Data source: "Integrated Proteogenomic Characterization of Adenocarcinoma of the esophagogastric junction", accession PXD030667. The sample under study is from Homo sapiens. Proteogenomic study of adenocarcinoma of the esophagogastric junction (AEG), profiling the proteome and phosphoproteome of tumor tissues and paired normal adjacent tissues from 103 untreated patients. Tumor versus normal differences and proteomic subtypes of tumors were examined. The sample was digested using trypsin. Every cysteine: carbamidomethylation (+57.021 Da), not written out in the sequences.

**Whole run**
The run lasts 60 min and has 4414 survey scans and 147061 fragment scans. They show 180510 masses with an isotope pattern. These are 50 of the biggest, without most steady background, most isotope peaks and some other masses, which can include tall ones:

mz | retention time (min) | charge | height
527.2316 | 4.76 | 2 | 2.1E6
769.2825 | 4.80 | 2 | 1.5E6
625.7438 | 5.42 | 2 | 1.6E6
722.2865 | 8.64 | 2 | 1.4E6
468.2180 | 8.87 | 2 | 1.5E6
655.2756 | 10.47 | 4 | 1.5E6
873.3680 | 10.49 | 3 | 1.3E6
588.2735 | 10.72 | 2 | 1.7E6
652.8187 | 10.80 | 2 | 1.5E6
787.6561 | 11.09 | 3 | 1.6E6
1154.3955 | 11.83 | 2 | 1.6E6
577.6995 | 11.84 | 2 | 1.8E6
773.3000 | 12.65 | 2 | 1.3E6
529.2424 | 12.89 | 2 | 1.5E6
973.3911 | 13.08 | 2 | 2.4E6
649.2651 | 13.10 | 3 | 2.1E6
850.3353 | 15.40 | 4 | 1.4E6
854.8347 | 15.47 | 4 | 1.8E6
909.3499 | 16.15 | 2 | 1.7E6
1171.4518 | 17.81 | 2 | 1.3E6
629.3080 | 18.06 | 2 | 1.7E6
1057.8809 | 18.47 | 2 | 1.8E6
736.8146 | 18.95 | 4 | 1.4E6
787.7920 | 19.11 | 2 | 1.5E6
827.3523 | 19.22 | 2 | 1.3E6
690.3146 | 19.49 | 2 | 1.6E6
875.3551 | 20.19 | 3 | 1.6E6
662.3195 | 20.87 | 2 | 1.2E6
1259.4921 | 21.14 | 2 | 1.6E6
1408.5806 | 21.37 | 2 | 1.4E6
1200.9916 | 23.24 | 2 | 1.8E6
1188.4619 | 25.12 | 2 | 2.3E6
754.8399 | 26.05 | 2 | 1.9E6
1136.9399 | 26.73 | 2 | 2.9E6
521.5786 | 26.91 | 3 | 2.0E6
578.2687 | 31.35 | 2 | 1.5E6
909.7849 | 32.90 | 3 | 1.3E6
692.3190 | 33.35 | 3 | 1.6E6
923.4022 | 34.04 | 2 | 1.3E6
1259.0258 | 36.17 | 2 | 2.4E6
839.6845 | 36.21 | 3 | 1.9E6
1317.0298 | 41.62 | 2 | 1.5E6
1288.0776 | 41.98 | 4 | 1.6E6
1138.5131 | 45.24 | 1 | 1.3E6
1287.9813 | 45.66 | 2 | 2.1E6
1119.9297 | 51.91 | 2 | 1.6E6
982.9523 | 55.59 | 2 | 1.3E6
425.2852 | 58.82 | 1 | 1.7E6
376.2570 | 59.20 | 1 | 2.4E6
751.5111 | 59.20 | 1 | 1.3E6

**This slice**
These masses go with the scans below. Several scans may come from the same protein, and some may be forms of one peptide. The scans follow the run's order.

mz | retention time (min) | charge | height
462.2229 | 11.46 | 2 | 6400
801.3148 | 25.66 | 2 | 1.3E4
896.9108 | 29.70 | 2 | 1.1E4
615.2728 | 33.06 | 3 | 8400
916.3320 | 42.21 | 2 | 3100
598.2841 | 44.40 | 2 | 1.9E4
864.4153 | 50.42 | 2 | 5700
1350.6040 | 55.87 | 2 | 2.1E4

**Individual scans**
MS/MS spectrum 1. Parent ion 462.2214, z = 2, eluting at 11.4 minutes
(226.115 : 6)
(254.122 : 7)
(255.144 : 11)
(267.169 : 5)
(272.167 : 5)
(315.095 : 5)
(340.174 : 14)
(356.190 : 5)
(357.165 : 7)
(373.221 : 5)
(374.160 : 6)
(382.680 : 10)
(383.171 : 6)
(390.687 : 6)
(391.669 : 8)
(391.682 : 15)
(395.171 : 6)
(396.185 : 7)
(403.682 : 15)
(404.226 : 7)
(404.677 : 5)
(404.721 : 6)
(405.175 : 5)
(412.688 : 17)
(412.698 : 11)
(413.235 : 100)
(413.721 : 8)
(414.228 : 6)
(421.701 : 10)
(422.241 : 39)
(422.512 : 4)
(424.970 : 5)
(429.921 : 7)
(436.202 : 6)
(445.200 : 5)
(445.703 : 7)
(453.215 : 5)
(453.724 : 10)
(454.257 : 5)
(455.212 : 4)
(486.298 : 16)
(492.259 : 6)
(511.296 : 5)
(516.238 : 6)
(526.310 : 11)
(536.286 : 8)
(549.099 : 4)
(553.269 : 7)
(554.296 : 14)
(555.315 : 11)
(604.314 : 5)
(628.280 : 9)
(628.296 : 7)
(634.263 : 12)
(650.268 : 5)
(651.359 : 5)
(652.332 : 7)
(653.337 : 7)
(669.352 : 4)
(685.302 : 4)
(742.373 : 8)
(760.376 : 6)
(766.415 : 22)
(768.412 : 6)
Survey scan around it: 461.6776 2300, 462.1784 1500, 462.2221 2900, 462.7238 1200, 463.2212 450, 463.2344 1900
Peak annotations:
- 254.122: b2-NH3
- 255.144: y2-NH3
- 272.167: y2
- 340.174: b3-H3PO4
- 356.190: y3-NH3
- 373.221: y3
- 413.235: p-H3PO4²⁺
- 453.215: p-H2O²⁺
- 486.298: y4
- 554.296: b5-H3PO4
- 555.315: y5-H3PO4
- 634.263: b5-H2O
- 651.359: b6-H3PO4
Best match: RNS[Phospho]LTPR
Confidence: good, 90%
Close rivals: n/a
From: E3 ubiquitin-protein ligase TRIM36 (TRIM36, Q9NQ86)

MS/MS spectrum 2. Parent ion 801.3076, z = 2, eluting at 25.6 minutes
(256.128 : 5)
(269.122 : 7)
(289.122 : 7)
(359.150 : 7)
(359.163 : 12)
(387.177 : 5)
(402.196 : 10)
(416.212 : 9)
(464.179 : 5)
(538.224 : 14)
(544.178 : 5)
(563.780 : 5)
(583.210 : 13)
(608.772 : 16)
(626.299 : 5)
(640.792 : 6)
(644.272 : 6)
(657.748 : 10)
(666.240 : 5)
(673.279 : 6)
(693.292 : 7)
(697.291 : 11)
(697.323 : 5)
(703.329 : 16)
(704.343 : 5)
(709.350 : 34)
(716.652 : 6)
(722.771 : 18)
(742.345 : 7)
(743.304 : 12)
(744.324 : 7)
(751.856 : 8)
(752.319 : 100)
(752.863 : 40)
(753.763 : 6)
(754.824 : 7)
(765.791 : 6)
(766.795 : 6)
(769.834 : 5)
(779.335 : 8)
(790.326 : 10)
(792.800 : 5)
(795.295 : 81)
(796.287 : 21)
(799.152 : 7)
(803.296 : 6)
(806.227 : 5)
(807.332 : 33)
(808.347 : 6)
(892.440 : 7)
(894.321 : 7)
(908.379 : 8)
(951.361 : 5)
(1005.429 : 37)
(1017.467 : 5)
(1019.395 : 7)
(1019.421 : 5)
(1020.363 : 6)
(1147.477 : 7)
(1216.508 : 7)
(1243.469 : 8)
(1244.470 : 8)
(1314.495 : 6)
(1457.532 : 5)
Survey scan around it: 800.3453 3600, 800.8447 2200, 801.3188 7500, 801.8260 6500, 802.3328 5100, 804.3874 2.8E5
Peak annotations:
- 359.150: b4
- 416.212: y4
- 583.210: y5
- 608.772: y12-H3PO4²⁺
- 657.748: y12²⁺
- 673.279: y13-H3PO4²⁺
- 697.323: y7-H3PO4
- 709.350: b8-H3PO4
- 752.319: p-H3PO4²⁺
- 765.791: y14²⁺
- 779.335: a8
- 792.800: p-NH3²⁺
- 795.295: y7
- 807.332: b8
- 908.379: y8
- 1005.429: y9
- 1019.421: b10
- 1216.508: y12-H3PO4
- 1243.469: y11
- 1244.470: y11 13C
- 1314.495: y12
Best match: ASEAAS[Phospho]PLPDS[Phospho]PGDK
Confidence: firm, 99%
Close rivals: n/a
From: Tensin-3 (TNS3, Q68CZ2)

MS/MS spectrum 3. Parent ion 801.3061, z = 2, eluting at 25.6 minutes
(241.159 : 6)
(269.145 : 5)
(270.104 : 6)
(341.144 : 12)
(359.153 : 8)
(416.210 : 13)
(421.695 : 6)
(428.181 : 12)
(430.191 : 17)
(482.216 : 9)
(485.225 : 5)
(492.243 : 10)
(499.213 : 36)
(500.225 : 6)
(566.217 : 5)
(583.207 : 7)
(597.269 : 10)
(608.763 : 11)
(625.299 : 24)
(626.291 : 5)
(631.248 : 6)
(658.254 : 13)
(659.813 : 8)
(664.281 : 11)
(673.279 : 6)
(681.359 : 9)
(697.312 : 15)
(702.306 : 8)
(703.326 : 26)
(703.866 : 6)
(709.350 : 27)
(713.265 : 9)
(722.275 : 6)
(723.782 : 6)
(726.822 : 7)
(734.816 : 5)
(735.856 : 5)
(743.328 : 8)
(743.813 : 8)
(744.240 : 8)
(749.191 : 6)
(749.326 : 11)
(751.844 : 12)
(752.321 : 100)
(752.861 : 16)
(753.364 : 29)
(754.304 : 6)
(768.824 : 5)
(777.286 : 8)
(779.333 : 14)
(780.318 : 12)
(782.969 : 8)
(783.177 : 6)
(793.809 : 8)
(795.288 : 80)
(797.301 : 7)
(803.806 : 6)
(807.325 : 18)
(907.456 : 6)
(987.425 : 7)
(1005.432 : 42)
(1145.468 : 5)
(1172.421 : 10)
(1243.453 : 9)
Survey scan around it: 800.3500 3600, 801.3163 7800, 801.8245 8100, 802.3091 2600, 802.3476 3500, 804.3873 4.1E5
Same precursor as scan 2 and at about the same time. Recurring here: that scan's b4, b8, y4, y5, y7, y9 and y11.
Peak annotations:
- 270.104: b3-H2O
- 341.144: b4-H2O
- 359.153: b4
- 416.210: y4
- 430.191: b5
- 485.225: y5-H3PO4
- 499.213: b6-H3PO4
- 583.207: y5
- 608.763: y12-H3PO4²⁺
- 673.279: y13-H3PO4²⁺
- 697.312: y7-H3PO4
- 709.350: b8-H3PO4
- 713.265: y13-H2O²⁺
- 722.275: y13²⁺
- 752.321: p-H3PO4²⁺
- 777.286: y7-H2O
- 779.333: a8
- 795.288: y7
- 807.325: b8
- 907.456: y9-H3PO4
- 987.425: y9-H2O
- 1005.432: y9
- 1145.468: y11-H3PO4
- 1172.421: y10
- 1243.453: y11
Best match: ASEAAS[Phospho]PLPDS[Phospho]PGDK
Confidence: firm, 99%
Close rivals: n/a
From: Tensin-3 (TNS3, Q68CZ2)

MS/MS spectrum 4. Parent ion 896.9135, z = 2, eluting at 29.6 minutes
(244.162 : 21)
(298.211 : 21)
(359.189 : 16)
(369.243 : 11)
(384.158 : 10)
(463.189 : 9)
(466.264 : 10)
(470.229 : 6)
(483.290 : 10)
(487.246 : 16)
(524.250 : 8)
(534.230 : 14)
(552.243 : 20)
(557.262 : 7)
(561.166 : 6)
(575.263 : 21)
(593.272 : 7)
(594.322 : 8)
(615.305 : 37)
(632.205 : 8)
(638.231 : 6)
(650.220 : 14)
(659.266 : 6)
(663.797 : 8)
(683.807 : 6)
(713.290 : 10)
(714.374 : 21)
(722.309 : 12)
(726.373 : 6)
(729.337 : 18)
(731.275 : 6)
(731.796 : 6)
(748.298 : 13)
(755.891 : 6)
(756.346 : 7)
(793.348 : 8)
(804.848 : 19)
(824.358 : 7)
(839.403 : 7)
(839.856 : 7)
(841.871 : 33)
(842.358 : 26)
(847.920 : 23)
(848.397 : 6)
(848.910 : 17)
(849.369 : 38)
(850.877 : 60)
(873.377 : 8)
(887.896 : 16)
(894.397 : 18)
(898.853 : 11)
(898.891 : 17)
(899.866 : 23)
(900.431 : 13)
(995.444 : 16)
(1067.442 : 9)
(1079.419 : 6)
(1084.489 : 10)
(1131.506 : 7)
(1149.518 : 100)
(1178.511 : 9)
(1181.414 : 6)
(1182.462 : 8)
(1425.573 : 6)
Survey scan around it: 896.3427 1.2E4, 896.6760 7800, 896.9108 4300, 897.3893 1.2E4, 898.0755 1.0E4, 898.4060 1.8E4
Peak annotations:
- 244.162: y2
- 298.211: b3
- 359.189: y3
- 369.243: b4
- 466.264: b5-NH3
- 470.229: y4-NH3
- 483.290: b5
- 487.246: y4
- 534.230: y9²⁺
- 594.322: b6-NH3
- 615.305: y5
- 663.797: y12-H3PO4²⁺
- 714.374: y6
- 726.373: b7
- 748.298: y13²⁺
- 804.848: y14²⁺
- 847.920: p-H3PO4²⁺
- 887.896: p-H2O²⁺
- 900.431: y8
- 1067.442: y9
- 1079.419: b10
- 1084.489: y10-H3PO4
- 1178.511: b11
- 1182.462: y10
Best match: ALLANQDS[Phospho]GEVQQDPK
Confidence: firm, 99%
Close rivals: n/a
From: Serine--tRNA ligase, mitochondrial (SARS2, Q9NP81)

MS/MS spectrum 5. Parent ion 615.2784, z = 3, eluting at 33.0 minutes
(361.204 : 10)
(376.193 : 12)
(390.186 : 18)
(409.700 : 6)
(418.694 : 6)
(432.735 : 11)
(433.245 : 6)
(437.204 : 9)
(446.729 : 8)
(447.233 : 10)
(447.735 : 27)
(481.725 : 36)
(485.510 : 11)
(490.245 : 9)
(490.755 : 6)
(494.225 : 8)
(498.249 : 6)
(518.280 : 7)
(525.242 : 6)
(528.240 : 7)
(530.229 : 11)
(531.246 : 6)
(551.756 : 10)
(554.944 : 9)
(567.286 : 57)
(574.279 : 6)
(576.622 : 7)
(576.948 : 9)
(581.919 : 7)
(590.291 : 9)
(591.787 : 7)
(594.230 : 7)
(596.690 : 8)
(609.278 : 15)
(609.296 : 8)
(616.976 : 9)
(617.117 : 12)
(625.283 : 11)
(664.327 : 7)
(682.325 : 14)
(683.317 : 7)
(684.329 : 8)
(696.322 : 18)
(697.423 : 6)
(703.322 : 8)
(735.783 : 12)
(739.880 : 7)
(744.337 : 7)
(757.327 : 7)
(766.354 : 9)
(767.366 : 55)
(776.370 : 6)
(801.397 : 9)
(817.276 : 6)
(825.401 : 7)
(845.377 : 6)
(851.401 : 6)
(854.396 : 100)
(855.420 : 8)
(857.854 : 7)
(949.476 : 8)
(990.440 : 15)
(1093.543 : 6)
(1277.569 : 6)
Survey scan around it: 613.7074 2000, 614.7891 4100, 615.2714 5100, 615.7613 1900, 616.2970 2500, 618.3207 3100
Peak annotations:
- 418.694: y8-H2O²⁺
- 446.729: b10-H3PO4²⁺
- 490.245: b11-H3PO4²⁺
- 530.229: b11-H2O²⁺
- 567.286: y5
- 590.291: b13-H3PO4²⁺
- 609.278: p-H2O³⁺
- 682.325: b8-H3PO4
- 696.322: y6
- 767.366: y7
- 801.397: y16-H3PO4²⁺
- 854.396: y8
- 949.476: y9-H2O
- 990.440: b10
Best match: GSGRPTGS[Phospho]PLSAEFSGTR
Confidence: fair, 80%
Close rivals: none of these - speculative, 20%
From: Tensin-3 (TNS3, Q68CZ2), if the peptide is right

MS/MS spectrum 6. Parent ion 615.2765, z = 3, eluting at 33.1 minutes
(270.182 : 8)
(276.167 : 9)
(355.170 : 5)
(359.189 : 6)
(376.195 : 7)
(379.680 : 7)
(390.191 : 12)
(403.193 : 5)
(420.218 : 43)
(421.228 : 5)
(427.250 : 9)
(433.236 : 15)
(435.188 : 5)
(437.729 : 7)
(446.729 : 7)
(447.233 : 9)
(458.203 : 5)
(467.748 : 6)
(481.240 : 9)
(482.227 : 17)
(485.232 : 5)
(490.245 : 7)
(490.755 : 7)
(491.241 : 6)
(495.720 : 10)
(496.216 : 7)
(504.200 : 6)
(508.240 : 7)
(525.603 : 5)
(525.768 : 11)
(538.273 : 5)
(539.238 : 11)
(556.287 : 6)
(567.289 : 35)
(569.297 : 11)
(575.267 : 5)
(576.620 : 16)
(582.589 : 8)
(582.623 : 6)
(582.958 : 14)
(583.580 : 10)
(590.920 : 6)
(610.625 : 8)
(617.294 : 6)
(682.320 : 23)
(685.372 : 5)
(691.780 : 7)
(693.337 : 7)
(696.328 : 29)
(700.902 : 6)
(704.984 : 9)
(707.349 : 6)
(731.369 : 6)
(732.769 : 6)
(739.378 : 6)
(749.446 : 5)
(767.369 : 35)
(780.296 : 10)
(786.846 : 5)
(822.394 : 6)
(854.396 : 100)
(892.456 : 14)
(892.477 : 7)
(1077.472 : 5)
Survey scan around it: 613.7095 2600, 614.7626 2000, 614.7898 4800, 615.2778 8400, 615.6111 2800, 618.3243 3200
Peak annotations:
- 276.167: y2
- 390.191: b9-H3PO4²⁺
- 403.193: y4-NH3
- 420.218: y4
- 435.188: internal SAEF
- 446.729: b10-H3PO4²⁺
- 490.245: b11-H3PO4²⁺
- 495.720: b10²⁺
- 525.768: b12-H3PO4²⁺
- 538.273: b6-H2O
- 539.238: b11²⁺
- 556.287: b6
- 567.289: y5
- 582.623: p-H3PO4³⁺
- 682.320: b8-H3PO4
- 696.328: y6
- 707.349: b15-H3PO4²⁺
- 767.369: y7
- 780.296: b8
- 854.396: y8
- 892.456: b10-H3PO4
- 1077.472: b11
Best match: GSGRPTGS[Phospho]PLSAEFSGTR
Confidence: good, 85%
Close rivals: GS[Phospho]GRPTGSPLSAEFSGTR - speculative, 5%
The doubt is over which residue is modified.
From: Tensin-3 (TNS3, Q68CZ2)

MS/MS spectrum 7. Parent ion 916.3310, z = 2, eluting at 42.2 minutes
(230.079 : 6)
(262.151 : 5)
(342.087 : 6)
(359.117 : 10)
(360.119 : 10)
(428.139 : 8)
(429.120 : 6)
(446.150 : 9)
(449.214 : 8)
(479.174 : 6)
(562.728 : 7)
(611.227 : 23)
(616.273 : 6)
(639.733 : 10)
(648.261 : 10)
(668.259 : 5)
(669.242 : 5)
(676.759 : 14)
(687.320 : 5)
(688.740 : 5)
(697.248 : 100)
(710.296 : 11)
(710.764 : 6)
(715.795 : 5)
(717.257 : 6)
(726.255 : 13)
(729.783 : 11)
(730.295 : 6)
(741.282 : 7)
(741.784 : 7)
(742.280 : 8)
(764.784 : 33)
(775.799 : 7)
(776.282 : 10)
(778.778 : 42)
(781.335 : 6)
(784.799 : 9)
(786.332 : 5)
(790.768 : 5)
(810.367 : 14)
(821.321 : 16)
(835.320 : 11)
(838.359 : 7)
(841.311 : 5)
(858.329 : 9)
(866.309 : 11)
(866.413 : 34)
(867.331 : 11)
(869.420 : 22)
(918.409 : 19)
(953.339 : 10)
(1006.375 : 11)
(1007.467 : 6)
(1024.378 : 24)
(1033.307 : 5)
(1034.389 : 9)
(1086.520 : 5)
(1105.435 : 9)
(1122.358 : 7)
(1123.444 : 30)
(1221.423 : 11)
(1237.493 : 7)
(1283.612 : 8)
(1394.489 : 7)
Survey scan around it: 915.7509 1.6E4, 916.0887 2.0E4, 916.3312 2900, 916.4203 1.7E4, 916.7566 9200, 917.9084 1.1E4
Peak annotations:
- 359.117: internal NDE
- 446.150: internal NDES
- 479.174: y4-H2O
- 611.227: y5
- 616.273: internal PKGDMS
- 676.759: b13-H3PO4²⁺
- 710.296: y6
- 741.282: b14-H3PO4²⁺
- 741.784: b14-H3PO4²⁺ 13C
- 742.280: b14-H3PO4²⁺ 13C2
- 781.335: y7
- 784.799: b15-H3PO4²⁺
- 866.309: b8-H3PO4
- 867.331: p-H3PO4²⁺
- 953.339: b9-H3PO4
- 1024.378: b10-H3PO4
- 1033.307: b9-H2O
- 1122.358: b10
- 1123.444: b11-H3PO4
- 1221.423: b11
- 1237.493: b12-H3PO4
Best match: S[Phospho]ST[Phospho]PKGDMSAVNDESF
Confidence: tentative, 45%
Close rivals: SS[Phospho]T[Phospho]PKGDMSAVNDESF - speculative, 30%; S[Phospho]S[Phospho]TPKGDMSAVNDESF - speculative, 20%
The doubt is over which residue is modified.
From: RING1 and YY1-binding protein (RYBP, Q8N488)

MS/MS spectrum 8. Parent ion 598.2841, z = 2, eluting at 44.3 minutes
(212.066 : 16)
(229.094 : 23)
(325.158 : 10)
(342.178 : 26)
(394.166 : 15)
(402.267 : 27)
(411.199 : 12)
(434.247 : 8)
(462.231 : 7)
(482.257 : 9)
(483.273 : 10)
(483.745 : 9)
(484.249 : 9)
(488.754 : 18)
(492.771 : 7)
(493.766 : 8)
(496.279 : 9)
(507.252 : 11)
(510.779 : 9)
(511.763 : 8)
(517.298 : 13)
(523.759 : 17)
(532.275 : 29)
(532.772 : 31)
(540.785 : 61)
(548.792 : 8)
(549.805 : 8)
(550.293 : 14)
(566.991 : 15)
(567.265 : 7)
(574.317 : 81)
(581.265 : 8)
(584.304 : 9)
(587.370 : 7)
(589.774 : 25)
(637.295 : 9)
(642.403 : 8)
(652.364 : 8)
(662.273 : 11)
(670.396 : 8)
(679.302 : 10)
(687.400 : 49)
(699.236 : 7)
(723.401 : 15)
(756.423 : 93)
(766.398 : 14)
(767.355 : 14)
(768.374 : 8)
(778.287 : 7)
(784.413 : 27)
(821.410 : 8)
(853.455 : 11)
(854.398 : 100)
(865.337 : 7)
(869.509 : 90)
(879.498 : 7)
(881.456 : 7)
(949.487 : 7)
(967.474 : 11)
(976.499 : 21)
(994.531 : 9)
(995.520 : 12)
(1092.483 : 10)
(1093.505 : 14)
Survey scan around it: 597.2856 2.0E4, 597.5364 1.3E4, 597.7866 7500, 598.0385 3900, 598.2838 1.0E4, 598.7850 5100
Peak annotations:
- 212.066: b2-NH3
- 229.094: b2
- 342.178: b3
- 402.267: y4
- 411.199: b4-H3PO4
- 484.249: y9²⁺
- 517.298: y5
- 574.317: y6
- 589.774: p-NH3²⁺
- 687.400: y7
- 756.423: y8-H3PO4
- 767.355: b8-H3PO4
- 854.398: y8
- 865.337: b8
- 869.509: y9-H3PO4
- 949.487: y9-H2O
- 967.474: y9
Best match: NNLS[Phospho]LGDALAK
Confidence: firm, 99%
Close rivals: n/a
From: Patatin-like phospholipase domain-containing protein 2 (PNPLA2, Q96AD5)

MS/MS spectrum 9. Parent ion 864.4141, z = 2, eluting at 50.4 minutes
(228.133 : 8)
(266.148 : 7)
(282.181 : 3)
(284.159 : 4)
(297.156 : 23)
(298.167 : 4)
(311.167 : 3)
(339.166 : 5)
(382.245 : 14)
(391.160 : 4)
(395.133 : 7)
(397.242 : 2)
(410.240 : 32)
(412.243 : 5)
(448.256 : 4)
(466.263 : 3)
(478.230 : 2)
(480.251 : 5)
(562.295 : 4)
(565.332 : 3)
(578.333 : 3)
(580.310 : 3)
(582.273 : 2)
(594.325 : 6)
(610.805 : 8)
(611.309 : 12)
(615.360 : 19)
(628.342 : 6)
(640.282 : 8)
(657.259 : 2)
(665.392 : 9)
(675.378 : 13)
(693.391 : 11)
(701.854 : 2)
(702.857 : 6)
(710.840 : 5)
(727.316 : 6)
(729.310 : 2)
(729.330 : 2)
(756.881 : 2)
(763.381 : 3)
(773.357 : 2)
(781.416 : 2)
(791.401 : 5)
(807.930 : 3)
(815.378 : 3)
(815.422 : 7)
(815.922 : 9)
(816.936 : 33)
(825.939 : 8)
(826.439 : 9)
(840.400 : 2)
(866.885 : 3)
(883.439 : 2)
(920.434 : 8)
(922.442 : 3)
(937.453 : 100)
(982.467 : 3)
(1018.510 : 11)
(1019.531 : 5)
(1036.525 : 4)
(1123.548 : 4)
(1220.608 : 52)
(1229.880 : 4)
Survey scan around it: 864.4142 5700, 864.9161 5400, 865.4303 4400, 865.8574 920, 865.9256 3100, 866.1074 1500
Peak annotations:
- 228.133: b2
- 266.148: internal PSV-H2O
- 284.159: internal PSV
- 297.156: b3-H3PO4
- 395.133: b3
- 397.242: internal LPSV
- 410.240: b4-H3PO4
- 480.251: y4
- 594.325: b6-H3PO4
- 610.805: y11²⁺
- 611.309: y11²⁺ 13C
- 640.282: y5
- 693.391: b7-H3PO4
- 701.854: y13-H3PO4²⁺
- 727.316: y6
- 773.357: b7-H2O
- 815.422: p-H3PO4²⁺
- 815.922: p-H3PO4²⁺ 13C
- 840.400: y7
- 920.434: y8-NH3
- 937.453: y8
- 1018.510: y9-H2O
- 1036.525: y9
- 1123.548: y10
- 1220.608: y11
Best match: VQS[Phospho]LPSVPLSCAAYR
Confidence: firm, 99%
Close rivals: n/a
From: Patatin-like phospholipase domain-containing protein 2 (PNPLA2, Q96AD5)

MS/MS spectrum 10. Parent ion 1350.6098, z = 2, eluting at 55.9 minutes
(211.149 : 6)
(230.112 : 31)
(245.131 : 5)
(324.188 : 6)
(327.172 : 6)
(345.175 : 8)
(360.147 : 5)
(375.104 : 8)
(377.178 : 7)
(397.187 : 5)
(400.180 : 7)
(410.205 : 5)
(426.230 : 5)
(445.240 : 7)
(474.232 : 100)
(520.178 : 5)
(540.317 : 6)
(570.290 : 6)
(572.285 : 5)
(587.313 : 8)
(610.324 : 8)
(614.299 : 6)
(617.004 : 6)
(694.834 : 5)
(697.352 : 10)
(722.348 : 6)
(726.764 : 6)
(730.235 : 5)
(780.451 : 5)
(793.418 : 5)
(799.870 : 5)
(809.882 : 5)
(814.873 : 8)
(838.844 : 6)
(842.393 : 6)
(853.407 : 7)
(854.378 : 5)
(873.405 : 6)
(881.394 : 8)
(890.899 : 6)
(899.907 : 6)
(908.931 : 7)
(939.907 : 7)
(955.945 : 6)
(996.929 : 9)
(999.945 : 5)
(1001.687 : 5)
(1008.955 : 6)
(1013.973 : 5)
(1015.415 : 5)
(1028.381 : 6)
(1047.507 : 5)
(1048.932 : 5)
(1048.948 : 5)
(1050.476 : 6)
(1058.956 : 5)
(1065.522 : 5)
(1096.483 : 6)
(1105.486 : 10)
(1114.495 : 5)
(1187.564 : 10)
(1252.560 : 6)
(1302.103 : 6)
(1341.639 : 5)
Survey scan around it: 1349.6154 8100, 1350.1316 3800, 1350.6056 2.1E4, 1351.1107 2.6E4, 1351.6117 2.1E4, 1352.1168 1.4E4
Peak annotations:
- 230.112: y2
- 345.175: b4
- 377.178: y3
- 426.230: b5-H2O
- 445.240: internal SIPF
- 474.232: y4
- 570.290: y5-NH3
- 587.313: y5
- 697.352: b8-H2O
Best match: SLGSVSPSSSGFSS[Phospho]PHSGSTISIPFPN
Confidence: speculative, 20%
Close rivals: SLGSVSPSSSGFSSPHSGS[Phospho]TISIPFPN - speculative, 10%; SLGSVSPSSSGFSSPHS[Phospho]GSTISIPFPN - speculative, 5%; none of these - fair, 65%
The doubt is over which residue is modified.
From: Tensin-3 (TNS3, Q68CZ2), if the peptide is right

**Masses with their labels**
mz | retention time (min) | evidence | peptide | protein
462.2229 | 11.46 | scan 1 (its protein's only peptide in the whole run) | RNS[Phospho]LTPR | TRIM36 (rests on one peptide)
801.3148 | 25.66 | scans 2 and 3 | ASEAAS[Phospho]PLPDS[Phospho]PGDK | TNS3
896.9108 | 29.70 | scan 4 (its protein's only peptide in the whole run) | ALLANQDS[Phospho]GEVQQDPK | SARS2 (rests on one peptide)
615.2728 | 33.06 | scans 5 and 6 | GSGRPTGS[Phospho]PLSAEFSGTR (site uncertain) | TNS3
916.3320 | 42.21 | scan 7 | S[Phospho]ST[Phospho]PKGDMSAVNDESF (site uncertain) | RYBP
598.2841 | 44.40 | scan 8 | NNLS[Phospho]LGDALAK | PNPLA2
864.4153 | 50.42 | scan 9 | VQS[Phospho]LPSVPLSCAAYR | PNPLA2
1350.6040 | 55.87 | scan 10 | SLGSVSPSSSGFSS[Phospho]PHSGSTISIPFPN (only a guess) | TNS3, if the peptide is right

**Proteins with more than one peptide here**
- Scans 2, 3 and 6: 2 peptides of Tensin-3 (TNS3, Q68CZ2). These scans cover residues 962-979 and 1144-1158 of its 1445 residues. Scans 5 and 10 may belong here too.
- Scans 8 and 9: 2 peptides of Patatin-like phospholipase domain-containing protein 2 (PNPLA2, Q96AD5). These scans cover residues 402-416 and 425-435 of its 504 residues.